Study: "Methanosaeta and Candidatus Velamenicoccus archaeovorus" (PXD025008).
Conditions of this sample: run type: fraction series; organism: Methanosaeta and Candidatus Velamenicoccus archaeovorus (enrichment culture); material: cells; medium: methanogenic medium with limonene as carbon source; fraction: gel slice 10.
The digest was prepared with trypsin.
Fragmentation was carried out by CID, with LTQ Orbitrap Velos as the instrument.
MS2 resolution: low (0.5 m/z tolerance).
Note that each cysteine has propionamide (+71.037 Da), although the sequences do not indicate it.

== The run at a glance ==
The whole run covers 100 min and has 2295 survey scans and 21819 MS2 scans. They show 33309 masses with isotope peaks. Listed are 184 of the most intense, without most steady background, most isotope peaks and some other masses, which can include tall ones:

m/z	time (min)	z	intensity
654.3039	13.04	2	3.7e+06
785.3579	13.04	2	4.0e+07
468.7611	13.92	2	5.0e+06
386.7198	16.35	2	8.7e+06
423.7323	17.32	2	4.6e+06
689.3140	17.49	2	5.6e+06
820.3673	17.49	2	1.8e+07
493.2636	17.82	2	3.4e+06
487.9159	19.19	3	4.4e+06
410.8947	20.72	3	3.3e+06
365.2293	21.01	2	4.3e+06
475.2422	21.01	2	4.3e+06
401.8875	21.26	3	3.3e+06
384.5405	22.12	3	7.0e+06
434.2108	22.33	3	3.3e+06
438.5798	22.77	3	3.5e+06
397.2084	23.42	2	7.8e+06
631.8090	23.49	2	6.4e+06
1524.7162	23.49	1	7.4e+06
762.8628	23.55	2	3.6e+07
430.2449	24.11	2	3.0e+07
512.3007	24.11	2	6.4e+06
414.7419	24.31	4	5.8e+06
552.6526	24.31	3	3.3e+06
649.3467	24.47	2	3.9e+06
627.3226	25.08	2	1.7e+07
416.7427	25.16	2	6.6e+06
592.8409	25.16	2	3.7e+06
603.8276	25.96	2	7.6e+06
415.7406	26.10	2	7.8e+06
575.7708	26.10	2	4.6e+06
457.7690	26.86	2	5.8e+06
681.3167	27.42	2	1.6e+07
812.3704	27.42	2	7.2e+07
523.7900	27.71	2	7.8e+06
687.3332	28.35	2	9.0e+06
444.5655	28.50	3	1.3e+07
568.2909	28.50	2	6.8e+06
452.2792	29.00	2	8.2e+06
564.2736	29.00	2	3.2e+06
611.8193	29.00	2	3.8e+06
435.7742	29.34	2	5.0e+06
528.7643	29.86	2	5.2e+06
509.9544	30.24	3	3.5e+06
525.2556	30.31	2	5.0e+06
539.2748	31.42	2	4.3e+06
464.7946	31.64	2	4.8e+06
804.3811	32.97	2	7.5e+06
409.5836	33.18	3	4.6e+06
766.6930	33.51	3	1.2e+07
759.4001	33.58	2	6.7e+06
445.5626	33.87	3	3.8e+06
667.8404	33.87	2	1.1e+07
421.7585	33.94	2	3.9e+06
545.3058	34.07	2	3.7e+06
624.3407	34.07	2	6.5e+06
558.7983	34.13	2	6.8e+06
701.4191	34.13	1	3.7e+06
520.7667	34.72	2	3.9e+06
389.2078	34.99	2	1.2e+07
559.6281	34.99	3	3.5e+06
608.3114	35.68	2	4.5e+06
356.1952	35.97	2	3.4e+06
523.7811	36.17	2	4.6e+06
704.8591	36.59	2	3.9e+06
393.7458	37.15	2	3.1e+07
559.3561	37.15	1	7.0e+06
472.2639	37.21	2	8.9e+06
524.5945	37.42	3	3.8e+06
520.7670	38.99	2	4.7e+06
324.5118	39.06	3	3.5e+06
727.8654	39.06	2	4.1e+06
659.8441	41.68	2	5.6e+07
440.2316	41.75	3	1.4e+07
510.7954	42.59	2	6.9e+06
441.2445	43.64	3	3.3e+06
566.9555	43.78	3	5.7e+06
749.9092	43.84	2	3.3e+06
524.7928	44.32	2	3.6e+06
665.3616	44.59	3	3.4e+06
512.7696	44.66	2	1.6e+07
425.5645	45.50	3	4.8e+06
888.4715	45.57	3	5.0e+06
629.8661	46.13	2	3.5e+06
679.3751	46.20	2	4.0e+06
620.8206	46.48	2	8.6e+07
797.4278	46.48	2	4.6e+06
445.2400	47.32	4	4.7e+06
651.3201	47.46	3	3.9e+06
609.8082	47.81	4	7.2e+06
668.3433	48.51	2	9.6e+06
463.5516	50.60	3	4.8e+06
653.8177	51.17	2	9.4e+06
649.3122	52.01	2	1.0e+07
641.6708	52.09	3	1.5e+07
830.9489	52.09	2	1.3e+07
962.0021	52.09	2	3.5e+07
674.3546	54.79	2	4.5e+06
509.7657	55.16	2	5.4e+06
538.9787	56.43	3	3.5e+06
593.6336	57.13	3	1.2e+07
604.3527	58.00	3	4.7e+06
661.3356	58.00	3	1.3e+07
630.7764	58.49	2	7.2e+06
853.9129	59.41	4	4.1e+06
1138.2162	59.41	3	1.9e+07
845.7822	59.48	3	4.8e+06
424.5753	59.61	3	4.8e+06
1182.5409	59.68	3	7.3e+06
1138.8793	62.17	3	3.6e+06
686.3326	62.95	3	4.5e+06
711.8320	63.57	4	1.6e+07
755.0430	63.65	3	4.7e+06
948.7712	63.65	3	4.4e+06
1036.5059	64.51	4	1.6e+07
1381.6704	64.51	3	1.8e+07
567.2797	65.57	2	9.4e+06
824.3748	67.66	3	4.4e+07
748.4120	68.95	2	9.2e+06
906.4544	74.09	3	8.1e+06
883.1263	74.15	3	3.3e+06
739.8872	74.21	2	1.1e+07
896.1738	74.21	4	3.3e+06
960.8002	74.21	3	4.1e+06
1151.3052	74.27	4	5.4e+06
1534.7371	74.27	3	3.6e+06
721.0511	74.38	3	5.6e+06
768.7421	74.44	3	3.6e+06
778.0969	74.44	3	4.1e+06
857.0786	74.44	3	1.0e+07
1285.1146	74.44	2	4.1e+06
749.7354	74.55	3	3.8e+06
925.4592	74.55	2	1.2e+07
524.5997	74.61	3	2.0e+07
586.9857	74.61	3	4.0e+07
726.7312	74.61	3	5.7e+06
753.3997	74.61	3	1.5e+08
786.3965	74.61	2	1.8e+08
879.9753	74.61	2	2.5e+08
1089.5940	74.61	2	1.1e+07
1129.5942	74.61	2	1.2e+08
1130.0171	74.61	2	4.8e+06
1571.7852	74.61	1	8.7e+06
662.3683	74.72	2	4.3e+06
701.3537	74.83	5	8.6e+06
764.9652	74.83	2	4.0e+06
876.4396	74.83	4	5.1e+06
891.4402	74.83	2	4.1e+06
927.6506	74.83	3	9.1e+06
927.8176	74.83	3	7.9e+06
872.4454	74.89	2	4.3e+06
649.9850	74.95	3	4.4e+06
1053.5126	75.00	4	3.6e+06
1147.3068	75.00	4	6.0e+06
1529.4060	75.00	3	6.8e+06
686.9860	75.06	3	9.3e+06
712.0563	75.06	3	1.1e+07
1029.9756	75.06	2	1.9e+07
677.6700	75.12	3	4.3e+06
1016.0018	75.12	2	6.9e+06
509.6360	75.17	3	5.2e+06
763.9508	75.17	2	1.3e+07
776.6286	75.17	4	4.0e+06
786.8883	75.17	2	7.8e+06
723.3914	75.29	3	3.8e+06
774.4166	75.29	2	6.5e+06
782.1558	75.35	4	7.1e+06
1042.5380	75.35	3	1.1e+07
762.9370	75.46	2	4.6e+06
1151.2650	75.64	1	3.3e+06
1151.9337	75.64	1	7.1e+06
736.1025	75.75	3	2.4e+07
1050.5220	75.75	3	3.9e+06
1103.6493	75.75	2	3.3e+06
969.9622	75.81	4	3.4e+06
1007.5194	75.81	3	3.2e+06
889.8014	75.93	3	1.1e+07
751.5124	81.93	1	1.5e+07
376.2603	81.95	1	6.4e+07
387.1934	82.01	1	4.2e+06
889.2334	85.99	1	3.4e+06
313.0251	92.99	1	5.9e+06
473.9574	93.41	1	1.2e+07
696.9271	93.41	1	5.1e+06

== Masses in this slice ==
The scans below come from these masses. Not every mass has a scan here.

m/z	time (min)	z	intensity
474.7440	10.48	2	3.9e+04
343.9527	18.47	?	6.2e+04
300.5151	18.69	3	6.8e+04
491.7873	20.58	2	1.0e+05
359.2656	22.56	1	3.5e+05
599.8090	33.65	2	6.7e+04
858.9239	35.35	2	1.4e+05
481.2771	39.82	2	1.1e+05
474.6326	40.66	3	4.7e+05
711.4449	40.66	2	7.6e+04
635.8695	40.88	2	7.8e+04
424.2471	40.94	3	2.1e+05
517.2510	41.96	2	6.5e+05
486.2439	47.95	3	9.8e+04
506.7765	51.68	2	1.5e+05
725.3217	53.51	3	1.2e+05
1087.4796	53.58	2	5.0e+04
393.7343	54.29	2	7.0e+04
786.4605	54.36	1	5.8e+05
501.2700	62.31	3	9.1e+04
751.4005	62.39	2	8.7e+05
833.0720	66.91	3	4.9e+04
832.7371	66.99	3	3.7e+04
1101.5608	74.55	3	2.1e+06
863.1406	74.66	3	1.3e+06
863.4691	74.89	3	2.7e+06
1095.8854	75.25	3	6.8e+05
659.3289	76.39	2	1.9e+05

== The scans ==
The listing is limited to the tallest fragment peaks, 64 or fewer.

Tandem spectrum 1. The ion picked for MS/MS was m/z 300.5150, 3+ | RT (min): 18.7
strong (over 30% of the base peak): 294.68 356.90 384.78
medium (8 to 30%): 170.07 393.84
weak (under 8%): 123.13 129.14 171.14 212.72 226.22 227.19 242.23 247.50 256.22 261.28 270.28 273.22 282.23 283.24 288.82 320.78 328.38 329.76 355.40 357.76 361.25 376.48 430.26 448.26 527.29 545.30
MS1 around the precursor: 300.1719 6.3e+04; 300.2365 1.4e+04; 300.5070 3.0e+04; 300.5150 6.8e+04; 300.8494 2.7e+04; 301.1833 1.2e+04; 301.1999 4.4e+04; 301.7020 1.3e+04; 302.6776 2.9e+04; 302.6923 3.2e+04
Possible peptides:
1. LKIPSGER (99%)
What each peak is:
242.23 b2
270.28 b5^2+
273.22 y5^2+
294.68 precursor-H2O^3+
329.76 y6^2+
361.25 y3
384.78 y7-H2O^2+
393.84 y7^2+
448.26 y4

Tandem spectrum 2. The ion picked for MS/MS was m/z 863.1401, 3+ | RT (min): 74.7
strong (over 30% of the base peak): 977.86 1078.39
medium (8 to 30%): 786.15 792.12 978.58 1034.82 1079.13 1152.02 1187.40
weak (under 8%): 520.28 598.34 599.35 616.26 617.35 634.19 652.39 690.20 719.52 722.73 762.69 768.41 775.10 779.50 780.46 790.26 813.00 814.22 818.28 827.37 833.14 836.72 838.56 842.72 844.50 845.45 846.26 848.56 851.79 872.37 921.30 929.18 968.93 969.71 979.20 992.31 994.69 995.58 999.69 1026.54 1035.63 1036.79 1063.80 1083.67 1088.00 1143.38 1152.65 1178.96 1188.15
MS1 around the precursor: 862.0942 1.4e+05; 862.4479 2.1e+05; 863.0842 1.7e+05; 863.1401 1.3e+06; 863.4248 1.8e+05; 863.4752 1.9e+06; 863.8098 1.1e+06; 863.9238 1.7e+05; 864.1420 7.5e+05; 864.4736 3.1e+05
Possible peptides:
1. TIAFSNPNGQVTITLSAVEDLIKR (90%)
What each peak is:
634.19 b6
786.15 y22-NH3^3+ or y22-H2O^3+
792.12 y22^3+
845.45 b8
872.37 y7
929.18 y17^2+
977.86 y18^2+
1034.82 y19^2+
1078.39 y20^2+
1152.02 y21^2+
1187.40 y22^2+

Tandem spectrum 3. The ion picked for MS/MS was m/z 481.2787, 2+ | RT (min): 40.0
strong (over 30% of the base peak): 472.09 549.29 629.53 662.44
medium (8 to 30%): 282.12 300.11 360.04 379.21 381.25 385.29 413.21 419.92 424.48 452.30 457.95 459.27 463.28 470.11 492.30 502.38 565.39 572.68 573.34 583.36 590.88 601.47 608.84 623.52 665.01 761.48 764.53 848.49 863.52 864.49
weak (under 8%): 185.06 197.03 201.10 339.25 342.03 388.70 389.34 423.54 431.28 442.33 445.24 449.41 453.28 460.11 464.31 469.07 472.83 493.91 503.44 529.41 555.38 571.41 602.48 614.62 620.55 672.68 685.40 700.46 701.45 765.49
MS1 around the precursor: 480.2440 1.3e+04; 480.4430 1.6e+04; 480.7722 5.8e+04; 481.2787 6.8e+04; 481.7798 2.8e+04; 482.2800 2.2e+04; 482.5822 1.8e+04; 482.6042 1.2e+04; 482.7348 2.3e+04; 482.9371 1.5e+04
Possible peptides:
1. ISVIGLGM(ox)R (99%)
What each peak is:
201.10 b2
282.12 b3-H2O
300.11 b3
379.21 y3
381.25 y7^2+
385.29 a4
413.21 b4
442.33 a5
452.30 b5-H2O
453.28 b5-H2O isotope
472.09 precursor-H2O^2+
492.30 y4
549.29 y5
555.38 a6
565.39 b6-H2O
583.36 b6
662.44 y6
761.48 y7
848.49 y8

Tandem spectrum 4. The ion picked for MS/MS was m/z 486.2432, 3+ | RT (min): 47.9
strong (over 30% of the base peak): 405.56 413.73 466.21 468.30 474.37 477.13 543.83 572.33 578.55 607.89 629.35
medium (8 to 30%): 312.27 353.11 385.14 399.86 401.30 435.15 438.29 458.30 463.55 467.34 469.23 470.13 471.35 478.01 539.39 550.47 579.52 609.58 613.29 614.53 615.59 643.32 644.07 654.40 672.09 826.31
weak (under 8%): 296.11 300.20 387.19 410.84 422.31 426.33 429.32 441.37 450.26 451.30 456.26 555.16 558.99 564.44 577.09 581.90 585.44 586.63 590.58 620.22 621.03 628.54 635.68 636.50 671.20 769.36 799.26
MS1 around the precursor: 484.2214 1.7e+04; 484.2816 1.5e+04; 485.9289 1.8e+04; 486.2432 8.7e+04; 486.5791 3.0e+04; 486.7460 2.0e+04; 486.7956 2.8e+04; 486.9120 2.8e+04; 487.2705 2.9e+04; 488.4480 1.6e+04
Possible peptides:
1. ELAGLFGDDAGVHR (99%)
What each peak is:
312.27 y2
385.14 y7^2+
413.73 y8^2+
450.26 y4-H2O
468.30 y4
469.23 y4 isotope
539.39 y5
543.83 y10^2+
572.33 y11^2+
607.89 y12^2+
654.40 y6
769.36 y7
826.31 y8

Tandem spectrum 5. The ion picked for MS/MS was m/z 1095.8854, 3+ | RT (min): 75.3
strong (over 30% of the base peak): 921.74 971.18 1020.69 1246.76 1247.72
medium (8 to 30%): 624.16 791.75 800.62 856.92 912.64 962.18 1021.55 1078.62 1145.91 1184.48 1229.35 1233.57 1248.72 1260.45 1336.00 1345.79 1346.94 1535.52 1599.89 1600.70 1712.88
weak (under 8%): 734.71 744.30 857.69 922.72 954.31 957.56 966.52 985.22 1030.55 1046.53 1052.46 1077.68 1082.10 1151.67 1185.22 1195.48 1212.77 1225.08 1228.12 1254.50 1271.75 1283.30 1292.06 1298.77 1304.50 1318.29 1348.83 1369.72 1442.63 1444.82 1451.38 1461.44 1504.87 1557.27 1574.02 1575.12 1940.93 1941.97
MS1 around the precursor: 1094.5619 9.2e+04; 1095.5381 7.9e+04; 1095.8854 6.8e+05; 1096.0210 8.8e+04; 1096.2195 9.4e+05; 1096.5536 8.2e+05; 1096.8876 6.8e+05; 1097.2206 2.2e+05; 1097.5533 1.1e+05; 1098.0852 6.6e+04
Possible peptides:
1. (pyro)-QYYNDEVGRYNTLIEVVPTNIVASAAGFAK (90%)
What each peak is:
624.16 y13^2+
800.62 b13^2+
856.92 b14^2+
912.64 b15-H2O^2+ or y26^3+
921.74 b15^2+
962.18 b16-H2O^2+
971.18 b16^2+
1020.69 b17^2+
1030.55 y11-H2O
1233.57 b21^2+
1246.76 y13
1247.72 y13 isotope
1254.50 b10-NH3
1271.75 b10
1318.29 b23^2+
1345.79 y14
1346.94 y14 isotope
1444.82 y15
1461.44 b27^2+
1574.02 y16
1575.12 y16 isotope
1599.89 b13
1600.70 b13 isotope
1712.88 b14
1940.93 b16
1941.97 b16 isotope

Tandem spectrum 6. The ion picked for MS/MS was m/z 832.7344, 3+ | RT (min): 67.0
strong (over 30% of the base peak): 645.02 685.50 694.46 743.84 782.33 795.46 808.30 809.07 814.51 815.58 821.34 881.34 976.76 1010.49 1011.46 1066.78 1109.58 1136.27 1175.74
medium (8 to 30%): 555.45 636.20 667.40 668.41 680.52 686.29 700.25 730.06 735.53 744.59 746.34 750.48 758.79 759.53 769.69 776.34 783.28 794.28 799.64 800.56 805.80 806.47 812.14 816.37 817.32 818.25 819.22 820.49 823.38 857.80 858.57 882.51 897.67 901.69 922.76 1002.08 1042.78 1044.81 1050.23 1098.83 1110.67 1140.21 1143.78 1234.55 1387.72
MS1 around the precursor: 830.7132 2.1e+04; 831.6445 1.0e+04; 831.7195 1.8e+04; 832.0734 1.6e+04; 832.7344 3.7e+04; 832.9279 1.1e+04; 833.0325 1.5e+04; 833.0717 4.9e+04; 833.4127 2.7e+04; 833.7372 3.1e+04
Possible peptides:
1. VPESLKDFNEEVVEVNCEFAK (99%)
What each peak is:
555.45 y9^2+
645.02 b11^2+
668.41 y5
685.50 b12-H2O^2+
694.46 b12^2+
743.84 b13^2+
782.33 y6
783.28 y6 isotope
808.30 b14^2+
857.80 b15^2+
881.34 y7
882.51 y7 isotope
1002.08 b17^2+
1010.49 y8
1011.46 y8 isotope
1042.78 y17^2+
1066.78 b18^2+
1109.58 y9
1110.67 y9 isotope
1140.21 b19^2+
1175.74 b20^2+
1387.72 b12

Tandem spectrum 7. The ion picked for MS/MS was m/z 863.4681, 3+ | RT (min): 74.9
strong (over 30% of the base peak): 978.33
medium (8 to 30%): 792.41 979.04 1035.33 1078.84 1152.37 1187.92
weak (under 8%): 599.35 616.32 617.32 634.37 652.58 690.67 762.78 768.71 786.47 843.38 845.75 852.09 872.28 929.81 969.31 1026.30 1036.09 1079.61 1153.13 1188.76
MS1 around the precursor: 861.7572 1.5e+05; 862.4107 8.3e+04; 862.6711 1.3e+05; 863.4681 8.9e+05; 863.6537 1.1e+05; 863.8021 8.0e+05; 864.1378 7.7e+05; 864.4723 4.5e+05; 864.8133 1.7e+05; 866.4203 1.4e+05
Compared with scan 2, this peptide measures about 0.98 Da heavier. Recurring here: scan 2's y18^2+, y20^2+, y21^2+ and y22^3+.
Possible peptides:
1. TIAFSNPN(deam)GQVTITLSAVEDLIKR (65%)
What each peak is:
652.58 y18^3+
768.71 y21^3+
792.41 y22^3+
929.81 y17^2+
978.33 y18^2+
1035.33 y19^2+
1078.84 y20^2+
1152.37 y21^2+
1187.92 y22^2+

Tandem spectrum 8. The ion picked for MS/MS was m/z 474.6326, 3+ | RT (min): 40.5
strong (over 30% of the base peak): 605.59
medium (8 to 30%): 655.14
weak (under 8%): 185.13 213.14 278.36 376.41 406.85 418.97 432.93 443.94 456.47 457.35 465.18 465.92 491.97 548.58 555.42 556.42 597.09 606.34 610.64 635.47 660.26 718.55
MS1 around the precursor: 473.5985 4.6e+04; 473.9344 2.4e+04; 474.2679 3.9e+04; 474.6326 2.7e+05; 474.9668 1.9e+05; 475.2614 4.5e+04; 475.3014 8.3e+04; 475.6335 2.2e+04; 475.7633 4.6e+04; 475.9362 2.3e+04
Possible peptides:
1. IVNLAVGEKPILR (99%)
What each peak is:
185.13 a2
213.14 b2
456.47 y8^2+
491.97 y9^2+
548.58 y10^2+
605.59 y11^2+
655.14 y12^2+

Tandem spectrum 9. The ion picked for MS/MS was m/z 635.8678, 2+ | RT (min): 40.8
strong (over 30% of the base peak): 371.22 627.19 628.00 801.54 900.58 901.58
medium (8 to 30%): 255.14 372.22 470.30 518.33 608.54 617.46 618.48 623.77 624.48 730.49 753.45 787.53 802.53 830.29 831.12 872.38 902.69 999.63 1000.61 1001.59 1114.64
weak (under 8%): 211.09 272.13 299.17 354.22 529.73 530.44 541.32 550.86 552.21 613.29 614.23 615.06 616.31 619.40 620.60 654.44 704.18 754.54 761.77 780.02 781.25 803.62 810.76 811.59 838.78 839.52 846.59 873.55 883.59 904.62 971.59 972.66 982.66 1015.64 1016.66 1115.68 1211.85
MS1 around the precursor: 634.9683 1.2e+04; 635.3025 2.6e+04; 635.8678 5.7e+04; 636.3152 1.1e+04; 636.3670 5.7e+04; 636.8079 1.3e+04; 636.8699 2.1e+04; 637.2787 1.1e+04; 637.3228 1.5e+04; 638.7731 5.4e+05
Possible peptides:
1. RVDVPGYLVPR (99%)
What each peak is:
255.14 y2-NH3
272.13 y2
371.22 b3 or y3
470.30 b4
624.48 b6
627.19 precursor-H2O^2+
787.53 b7
801.54 y7
802.53 y7 isotope
900.58 y8
901.58 y8 isotope
971.59 a9
982.66 b9-NH3
999.63 b9
1000.61 b9 isotope
1015.64 y9
1016.66 y9 isotope
1114.64 y10
1115.68 y10 isotope

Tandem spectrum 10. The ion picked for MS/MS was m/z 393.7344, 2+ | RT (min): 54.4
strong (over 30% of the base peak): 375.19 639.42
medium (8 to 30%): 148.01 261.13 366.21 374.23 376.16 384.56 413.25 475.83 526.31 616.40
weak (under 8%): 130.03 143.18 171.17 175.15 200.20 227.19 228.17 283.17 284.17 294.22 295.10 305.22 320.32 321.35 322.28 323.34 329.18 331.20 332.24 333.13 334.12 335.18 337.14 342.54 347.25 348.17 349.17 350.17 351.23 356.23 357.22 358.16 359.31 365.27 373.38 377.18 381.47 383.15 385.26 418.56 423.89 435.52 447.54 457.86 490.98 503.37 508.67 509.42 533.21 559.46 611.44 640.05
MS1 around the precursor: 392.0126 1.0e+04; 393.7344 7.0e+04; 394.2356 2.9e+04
Possible peptides:
1. AVLEIIE (98%)
What each peak is:
130.03 y1-H2O
143.18 a2
148.01 y1
171.17 b2
261.13 y2
284.17 b3
356.23 y3-H2O
374.23 y3
384.56 precursor-H2O^2+
413.25 b4
503.37 y4
526.31 b5
616.40 y5
639.42 b6

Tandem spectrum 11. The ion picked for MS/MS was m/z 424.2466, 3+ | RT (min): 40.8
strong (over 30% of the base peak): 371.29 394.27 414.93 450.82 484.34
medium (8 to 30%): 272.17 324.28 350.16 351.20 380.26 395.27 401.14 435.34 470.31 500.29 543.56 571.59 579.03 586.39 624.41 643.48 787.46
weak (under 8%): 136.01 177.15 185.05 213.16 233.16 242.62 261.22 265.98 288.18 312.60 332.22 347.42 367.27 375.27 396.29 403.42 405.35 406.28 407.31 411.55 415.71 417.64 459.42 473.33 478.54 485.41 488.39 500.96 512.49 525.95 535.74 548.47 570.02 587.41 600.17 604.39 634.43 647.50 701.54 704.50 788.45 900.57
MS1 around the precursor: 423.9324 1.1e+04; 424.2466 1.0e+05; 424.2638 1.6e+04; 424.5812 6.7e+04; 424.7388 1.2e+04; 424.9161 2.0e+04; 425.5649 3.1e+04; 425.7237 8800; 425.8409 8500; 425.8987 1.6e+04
The same neutral mass as scan 9, at another charge and at about the same time. The peaks in common include scan 9's b4, b6, b7 and y2.
Possible peptides:
1. RVDVPGYLVPR (99%)
What each peak is:
272.17 y2
324.28 y5^2+
371.29 y3 or b3
394.27 b7^2+
401.14 y7^2+
450.82 y8^2+ or b8^2+
470.31 b4
484.34 y4
485.41 y4 isotope
500.29 b9^2+
624.41 b6
647.50 y5
704.50 y6
787.46 b7
788.45 b7 isotope

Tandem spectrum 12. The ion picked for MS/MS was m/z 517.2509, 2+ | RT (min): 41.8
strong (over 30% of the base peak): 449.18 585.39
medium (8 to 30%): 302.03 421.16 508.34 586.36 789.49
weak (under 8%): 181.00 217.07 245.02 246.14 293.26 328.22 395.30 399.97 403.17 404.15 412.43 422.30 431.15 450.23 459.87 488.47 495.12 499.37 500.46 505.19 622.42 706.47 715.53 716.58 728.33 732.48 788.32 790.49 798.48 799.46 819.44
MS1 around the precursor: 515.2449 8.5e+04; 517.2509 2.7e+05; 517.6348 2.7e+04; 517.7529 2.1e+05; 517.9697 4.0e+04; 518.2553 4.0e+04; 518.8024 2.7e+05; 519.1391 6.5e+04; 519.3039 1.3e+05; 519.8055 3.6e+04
Possible peptides:
1. DEGFPEIAR (99%)
What each peak is:
217.07 a2
245.02 b2
302.03 b3
421.16 a4
431.15 b4-H2O
449.18 b4
450.23 b4 isotope
508.34 precursor-H2O^2+
585.39 y5
586.36 y5 isotope
732.48 y6
788.32 b7
789.49 y7
790.49 y7 isotope

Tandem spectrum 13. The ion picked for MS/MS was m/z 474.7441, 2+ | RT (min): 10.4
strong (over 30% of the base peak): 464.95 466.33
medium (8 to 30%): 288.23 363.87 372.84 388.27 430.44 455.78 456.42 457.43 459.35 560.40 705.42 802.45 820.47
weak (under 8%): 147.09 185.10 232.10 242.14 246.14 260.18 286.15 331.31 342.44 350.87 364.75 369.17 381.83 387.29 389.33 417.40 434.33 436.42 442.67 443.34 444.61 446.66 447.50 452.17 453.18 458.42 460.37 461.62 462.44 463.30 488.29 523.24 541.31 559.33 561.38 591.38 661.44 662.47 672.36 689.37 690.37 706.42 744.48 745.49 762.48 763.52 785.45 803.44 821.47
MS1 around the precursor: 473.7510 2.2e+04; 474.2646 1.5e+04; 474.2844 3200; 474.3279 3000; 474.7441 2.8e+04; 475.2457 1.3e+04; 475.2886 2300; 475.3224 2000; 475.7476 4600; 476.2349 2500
Possible peptides:
1. KDNEAMLK (90%)
What each peak is:
147.09 y1
260.18 y2
462.44 y4
463.30 y4 isotope
541.31 b5-NH3
672.36 b6-NH3
689.37 b6
690.37 b6 isotope
705.42 y6
706.42 y6 isotope
785.45 b7-NH3
802.45 b7
820.47 y7
821.47 y7 isotope

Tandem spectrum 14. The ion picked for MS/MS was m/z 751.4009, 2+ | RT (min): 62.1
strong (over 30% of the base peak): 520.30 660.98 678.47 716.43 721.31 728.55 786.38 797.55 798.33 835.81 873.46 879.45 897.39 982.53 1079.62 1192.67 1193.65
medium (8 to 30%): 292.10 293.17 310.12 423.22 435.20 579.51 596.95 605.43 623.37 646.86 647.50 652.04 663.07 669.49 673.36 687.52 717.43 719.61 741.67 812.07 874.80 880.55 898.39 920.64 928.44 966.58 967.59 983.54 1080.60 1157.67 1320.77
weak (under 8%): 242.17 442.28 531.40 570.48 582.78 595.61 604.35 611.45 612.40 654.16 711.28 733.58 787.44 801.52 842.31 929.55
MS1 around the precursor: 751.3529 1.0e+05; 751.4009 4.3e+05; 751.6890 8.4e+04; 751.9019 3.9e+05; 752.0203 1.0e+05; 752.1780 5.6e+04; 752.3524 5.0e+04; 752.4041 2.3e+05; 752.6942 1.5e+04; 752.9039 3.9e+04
Possible peptides:
1. LKDYPVYSLIQY (99%)
What each peak is:
242.17 b2
292.10 y2-H2O
310.12 y2
423.22 y3
520.30 b4
596.95 b10^2+
605.43 y5-H2O
623.37 y5
660.98 b11^2+
716.43 b6
717.43 b6 isotope
786.38 y6
787.44 y6 isotope
879.45 b7
880.55 b7 isotope
966.58 b8
967.59 b8 isotope
982.53 y8
983.54 y8 isotope
1079.62 b9
1080.60 b9 isotope
1192.67 b10
1193.65 b10 isotope
1320.77 b11

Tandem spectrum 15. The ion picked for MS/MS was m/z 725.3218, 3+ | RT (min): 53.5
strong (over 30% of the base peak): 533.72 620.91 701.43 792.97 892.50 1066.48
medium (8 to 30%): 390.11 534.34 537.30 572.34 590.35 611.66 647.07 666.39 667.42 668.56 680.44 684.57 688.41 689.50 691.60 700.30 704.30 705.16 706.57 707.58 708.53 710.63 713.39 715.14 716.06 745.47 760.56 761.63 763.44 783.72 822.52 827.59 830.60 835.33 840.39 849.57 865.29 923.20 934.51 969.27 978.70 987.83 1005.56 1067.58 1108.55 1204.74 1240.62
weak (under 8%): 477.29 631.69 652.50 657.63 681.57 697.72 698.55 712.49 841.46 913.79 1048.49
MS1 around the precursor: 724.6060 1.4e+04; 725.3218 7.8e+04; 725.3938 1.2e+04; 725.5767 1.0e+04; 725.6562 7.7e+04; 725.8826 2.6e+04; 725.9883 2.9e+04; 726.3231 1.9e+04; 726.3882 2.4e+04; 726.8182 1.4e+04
Possible peptides:
1. SLEFIESQCPECEGGTFR (99%)
What each peak is:
477.29 b4
533.72 y9^2+
537.30 y5
572.34 b5-H2O
590.35 b5
620.91 y10^2+
666.39 y6
701.43 b6-H2O
792.97 y13^2+
840.39 y7
841.46 y7 isotope
849.57 y14^2+
923.20 y15^2+
934.51 b8
1048.49 y9-H2O
1066.48 y9
1067.58 y9 isotope
1108.55 b9
1240.62 y10

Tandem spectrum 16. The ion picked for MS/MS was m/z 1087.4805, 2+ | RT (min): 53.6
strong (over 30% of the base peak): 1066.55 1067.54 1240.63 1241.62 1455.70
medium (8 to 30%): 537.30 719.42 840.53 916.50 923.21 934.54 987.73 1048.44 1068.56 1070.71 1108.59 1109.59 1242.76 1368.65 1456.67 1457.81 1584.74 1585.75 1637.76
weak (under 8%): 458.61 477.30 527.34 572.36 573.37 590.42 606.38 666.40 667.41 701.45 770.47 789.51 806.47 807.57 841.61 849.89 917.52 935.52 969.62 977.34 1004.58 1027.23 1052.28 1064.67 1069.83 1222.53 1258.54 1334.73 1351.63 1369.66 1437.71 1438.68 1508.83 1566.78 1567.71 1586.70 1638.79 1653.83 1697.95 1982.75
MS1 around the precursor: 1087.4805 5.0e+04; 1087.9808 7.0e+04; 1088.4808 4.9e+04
The same neutral mass as scan 15, in a different charge state and at about the same time. The peaks in common include that scan's b8, b9, y5, y6, y7, y9, y10 and y15^2+.
Possible peptides:
1. SLEFIESQCPECEGGTFR (99%)
What each peak is:
477.30 b4
537.30 y5
572.36 b5-H2O
590.42 b5
666.40 y6
667.41 y6 isotope
701.45 b6-H2O
719.42 b6
806.47 b7
840.53 y7
841.61 y7 isotope
916.50 b8-H2O
923.21 y15^2+
934.54 b8
935.52 b8 isotope
969.62 y8
987.73 y16^2+
1048.44 y9-H2O
1066.55 y9
1067.54 y9 isotope
1108.59 b9
1109.59 b9 isotope
1222.53 y10-H2O
1240.63 y10
1241.62 y10 isotope
1334.73 b11
1351.63 y11-NH3
1368.65 y11
1369.66 y11 isotope
1437.71 y12-H2O
1438.68 y12-NH3
1455.70 y12
1456.67 y12 isotope
1508.83 b12
1566.78 y13-H2O
1567.71 y13-NH3
1584.74 y13
1585.75 y13 isotope
1637.76 b13
1638.79 b13 isotope
1697.95 y14

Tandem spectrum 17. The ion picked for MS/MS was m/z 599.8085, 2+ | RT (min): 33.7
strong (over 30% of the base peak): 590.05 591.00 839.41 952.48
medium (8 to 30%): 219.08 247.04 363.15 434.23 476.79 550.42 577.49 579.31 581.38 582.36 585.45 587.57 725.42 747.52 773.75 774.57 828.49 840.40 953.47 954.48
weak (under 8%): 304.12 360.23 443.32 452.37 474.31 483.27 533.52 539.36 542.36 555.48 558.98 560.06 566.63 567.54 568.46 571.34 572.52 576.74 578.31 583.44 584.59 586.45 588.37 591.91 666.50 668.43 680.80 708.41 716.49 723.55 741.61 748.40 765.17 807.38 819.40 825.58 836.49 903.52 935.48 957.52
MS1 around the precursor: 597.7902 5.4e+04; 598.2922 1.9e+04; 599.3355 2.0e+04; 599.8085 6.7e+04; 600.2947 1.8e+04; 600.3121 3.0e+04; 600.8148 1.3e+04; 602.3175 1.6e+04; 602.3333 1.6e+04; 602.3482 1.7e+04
Possible peptides:
1. VFLNQYASEK (99%)
What each peak is:
219.08 a2
247.04 b2
360.23 b3
363.15 y3
434.23 y4
474.31 b4
476.79 y8^2+
550.42 y9^2+
579.31 y5-H2O
708.41 y6-NH3
725.42 y6
819.40 b7-NH3
836.49 b7
839.41 y7
840.40 y7 isotope
935.48 y8-NH3
952.48 y8
953.47 y8 isotope

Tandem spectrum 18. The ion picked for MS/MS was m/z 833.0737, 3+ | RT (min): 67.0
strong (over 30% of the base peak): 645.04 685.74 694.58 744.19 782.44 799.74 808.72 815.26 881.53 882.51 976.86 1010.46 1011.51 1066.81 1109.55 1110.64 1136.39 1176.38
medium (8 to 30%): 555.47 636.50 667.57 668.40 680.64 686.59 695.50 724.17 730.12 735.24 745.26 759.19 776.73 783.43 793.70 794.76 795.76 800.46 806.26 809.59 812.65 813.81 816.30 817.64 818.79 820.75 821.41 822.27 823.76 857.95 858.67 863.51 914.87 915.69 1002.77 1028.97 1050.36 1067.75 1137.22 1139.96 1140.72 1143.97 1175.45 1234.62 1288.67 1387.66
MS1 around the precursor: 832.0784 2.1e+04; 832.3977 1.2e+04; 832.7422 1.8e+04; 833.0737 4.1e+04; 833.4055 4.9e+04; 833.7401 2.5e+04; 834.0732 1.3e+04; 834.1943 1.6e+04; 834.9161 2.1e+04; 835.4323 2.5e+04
Possible peptides:
1. VPESLKDFNEEVVEVNCEFAK at M+1 (90%)
What each peak is:
555.47 y9^2+
645.04 b11^2+
668.40 y5
694.58 b12^2+
744.19 b13^2+
782.44 y6
783.43 y6 isotope
799.74 y20^3+ or b14-H2O^2+
808.72 b14^2+
857.95 b15^2+
863.51 y7-H2O
881.53 y7
882.51 y7 isotope
1010.46 y8
1011.51 y8 isotope
1066.81 b18^2+
1109.55 y9
1110.64 y9 isotope
1288.67 b11
1387.66 b12

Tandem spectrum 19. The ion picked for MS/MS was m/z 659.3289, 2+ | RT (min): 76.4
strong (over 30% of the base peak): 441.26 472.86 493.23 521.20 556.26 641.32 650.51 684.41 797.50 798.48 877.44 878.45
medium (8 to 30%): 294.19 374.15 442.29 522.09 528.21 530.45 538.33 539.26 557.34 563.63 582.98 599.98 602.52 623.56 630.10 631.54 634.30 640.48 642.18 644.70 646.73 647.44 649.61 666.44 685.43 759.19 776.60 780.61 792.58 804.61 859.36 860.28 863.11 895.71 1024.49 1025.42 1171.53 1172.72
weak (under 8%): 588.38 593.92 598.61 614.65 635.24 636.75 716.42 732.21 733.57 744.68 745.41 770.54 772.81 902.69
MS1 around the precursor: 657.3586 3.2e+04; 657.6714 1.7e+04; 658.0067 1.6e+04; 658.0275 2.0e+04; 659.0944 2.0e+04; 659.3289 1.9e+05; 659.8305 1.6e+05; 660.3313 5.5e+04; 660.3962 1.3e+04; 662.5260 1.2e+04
Possible peptides:
1. (pyro)-QFDFLKDFFK (99%)
What each peak is:
294.19 y2
374.15 b3
441.26 y3
442.29 y3 isotope
472.86 y7^2+
493.23 a4
521.20 b4
522.09 b4 isotope
530.45 y8^2+
556.26 y4
557.34 y4 isotope
634.30 b5
635.24 b5 isotope
650.51 precursor-H2O^2+
684.41 y5
685.43 y5 isotope
745.41 b6-NH3
797.50 y6
798.48 y6 isotope
859.36 b7-H2O
877.44 b7
878.45 b7 isotope
1024.49 b8
1025.42 b8 isotope
1171.53 b9
1172.72 b9 isotope

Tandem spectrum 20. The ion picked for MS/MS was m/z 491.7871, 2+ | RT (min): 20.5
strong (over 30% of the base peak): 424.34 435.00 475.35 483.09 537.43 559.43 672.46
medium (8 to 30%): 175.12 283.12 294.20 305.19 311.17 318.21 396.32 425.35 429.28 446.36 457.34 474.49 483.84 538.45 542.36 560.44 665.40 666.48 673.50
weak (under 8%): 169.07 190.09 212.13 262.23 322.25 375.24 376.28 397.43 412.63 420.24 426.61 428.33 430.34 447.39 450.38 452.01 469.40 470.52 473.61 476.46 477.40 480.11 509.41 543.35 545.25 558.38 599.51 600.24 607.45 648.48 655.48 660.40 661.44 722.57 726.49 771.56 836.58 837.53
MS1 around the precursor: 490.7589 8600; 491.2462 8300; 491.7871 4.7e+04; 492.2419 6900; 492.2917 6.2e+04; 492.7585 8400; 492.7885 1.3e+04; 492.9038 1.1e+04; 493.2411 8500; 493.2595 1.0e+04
Possible peptides:
1. GGPVIIQGNK (99%)
What each peak is:
212.13 b3
294.20 b4-NH3
311.17 b4
318.21 y3
396.32 a5
424.34 b5
425.35 b5 isotope
428.33 y4-H2O
429.28 y4-NH3
430.34 y4-NH3 isotope
435.00 y8^2+
446.36 y4
447.39 y4 isotope
483.09 precursor-H2O^2+
509.41 a6
537.43 b6
538.45 b6 isotope
542.36 y5-NH3
543.35 y5-NH3 isotope
559.43 y5
560.44 y5 isotope
648.48 b7-NH3
655.48 y6-NH3
665.40 b7
666.48 b7 isotope
672.46 y6
673.50 y6 isotope
722.57 b8
771.56 y7
836.58 b9

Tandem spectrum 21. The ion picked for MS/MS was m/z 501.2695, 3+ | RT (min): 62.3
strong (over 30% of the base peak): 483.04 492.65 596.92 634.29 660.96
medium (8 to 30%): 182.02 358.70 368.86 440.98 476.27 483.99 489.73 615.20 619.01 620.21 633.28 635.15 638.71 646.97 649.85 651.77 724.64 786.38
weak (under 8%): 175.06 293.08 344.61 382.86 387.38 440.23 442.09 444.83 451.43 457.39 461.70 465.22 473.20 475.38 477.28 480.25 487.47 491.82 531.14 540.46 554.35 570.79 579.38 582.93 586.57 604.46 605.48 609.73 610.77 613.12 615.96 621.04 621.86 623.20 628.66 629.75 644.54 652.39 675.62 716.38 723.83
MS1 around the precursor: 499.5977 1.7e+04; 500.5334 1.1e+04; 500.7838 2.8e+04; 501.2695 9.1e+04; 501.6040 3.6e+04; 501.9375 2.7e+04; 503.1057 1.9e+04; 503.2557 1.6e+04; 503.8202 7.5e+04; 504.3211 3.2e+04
Same neutral mass as scan 14, in a different charge state and at about the same time. Shared peaks include that scan's b6, b10^2+, b11^2+, y5 and y6.
Possible peptides:
1. LKDYPVYSLIQY (99%)
What each peak is:
182.02 y1
358.70 b6^2+
596.92 b10^2+
623.20 y5
651.77 b11-H2O^2+
660.96 b11^2+
716.38 b6
786.38 y6

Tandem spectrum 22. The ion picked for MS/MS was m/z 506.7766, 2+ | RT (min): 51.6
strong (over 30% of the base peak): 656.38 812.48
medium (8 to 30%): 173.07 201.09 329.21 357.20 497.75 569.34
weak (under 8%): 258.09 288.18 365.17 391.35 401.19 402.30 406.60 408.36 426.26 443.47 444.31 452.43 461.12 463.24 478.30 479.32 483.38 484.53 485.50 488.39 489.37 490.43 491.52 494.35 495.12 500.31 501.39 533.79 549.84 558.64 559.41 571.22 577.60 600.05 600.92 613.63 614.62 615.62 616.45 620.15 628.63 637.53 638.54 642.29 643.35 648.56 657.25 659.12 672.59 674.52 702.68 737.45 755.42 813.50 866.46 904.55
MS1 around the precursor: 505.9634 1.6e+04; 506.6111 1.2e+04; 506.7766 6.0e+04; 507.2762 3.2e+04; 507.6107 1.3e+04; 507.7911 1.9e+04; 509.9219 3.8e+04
Possible peptides:
1. SLGVSGFFAK (99%)
What each peak is:
173.07 a2
201.09 b2
258.09 b3
329.21 a4
357.20 b4
365.17 y3
426.26 b5-H2O
444.31 b5
463.24 y9^2+
494.35 y4-H2O
497.75 precursor-H2O^2+
569.34 y5
656.38 y6
657.25 y6 isotope
755.42 y7
812.48 y8
813.50 y8 isotope
866.46 b9

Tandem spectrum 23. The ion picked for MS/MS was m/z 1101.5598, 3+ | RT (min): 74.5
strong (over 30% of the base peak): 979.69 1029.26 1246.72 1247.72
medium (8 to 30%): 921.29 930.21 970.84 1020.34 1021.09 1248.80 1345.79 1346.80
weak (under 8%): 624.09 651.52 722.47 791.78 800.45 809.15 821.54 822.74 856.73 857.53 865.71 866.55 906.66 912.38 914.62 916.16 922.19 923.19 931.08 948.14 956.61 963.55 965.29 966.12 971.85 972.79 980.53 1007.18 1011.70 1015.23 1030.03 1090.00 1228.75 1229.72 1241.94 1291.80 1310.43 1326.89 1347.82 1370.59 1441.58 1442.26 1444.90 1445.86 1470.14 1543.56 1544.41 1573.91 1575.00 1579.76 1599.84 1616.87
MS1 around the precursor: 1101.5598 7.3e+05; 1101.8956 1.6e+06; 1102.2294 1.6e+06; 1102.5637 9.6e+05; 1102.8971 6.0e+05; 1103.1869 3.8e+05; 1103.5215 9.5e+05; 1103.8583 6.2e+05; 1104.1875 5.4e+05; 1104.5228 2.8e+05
Compared with scan 5, this peptide measures about 17.02 Da heavier. Recurring here: that scan's y13, y14, y15 and y16. Moved by the same mass, divided by the ion's charge: that scan's b13 to 1616.87, b15^2+ to 930.21, b16^2+ to 979.69, b17^2+ to 1029.26, b23^2+ to 1326.89.
Possible peptides:
1. QYYNDEVGRYNTLIEVVPTNIVASAAGFAK (99%)
What each peak is:
651.52 y7
722.47 y8
821.54 y9
822.74 y9 isotope
912.38 b7
921.29 b15-H2O^2+
930.21 b15^2+
970.84 b16-H2O^2+ or b16-NH3^2+
979.69 b16^2+
1020.34 b17-H2O^2+
1029.26 b17^2+
1228.75 y13-H2O
1229.72 y13-NH3
1246.72 y13
1247.72 y13 isotope
1310.43 y25^2+
1326.89 b23^2+
1345.79 y14
1346.80 y14 isotope
1444.90 y15
1445.86 y15 isotope
1573.91 y16
1575.00 y16 isotope
1599.84 b13-NH3
1616.87 b13

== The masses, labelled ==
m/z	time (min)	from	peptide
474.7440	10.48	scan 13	KDNEAMLK
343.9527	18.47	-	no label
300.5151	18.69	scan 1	LKIPSGER
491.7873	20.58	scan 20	GGPVIIQGNK
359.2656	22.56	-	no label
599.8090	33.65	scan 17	VFLNQYASEK
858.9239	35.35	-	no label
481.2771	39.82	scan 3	ISVIGLGM(ox)R
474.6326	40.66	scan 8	IVNLAVGEKPILR
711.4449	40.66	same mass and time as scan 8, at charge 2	IVNLAVGEKPILR
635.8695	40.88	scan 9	RVDVPGYLVPR
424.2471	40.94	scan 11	RVDVPGYLVPR
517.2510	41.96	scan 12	DEGFPEIAR
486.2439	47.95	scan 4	ELAGLFGDDAGVHR
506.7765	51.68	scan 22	SLGVSGFFAK
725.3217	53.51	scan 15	SLEFIESQCPECEGGTFR
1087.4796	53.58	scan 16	SLEFIESQCPECEGGTFR
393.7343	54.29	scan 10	AVLEIIE
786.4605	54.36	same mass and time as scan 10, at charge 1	AVLEIIE
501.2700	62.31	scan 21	LKDYPVYSLIQY
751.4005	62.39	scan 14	LKDYPVYSLIQY
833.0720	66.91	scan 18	VPESLKDFNEEVVEVNCEFAK at M+1
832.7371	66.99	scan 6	VPESLKDFNEEVVEVNCEFAK
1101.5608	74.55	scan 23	QYYNDEVGRYNTLIEVVPTNIVASAAGFAK
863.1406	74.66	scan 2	TIAFSNPNGQVTITLSAVEDLIKR
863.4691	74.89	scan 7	TIAFSNPN(deam)GQVTITLSAVEDLIKR (uncertain)
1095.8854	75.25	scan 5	(pyro)-QYYNDEVGRYNTLIEVVPTNIVASAAGFAK
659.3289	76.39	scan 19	(pyro)-QFDFLKDFFK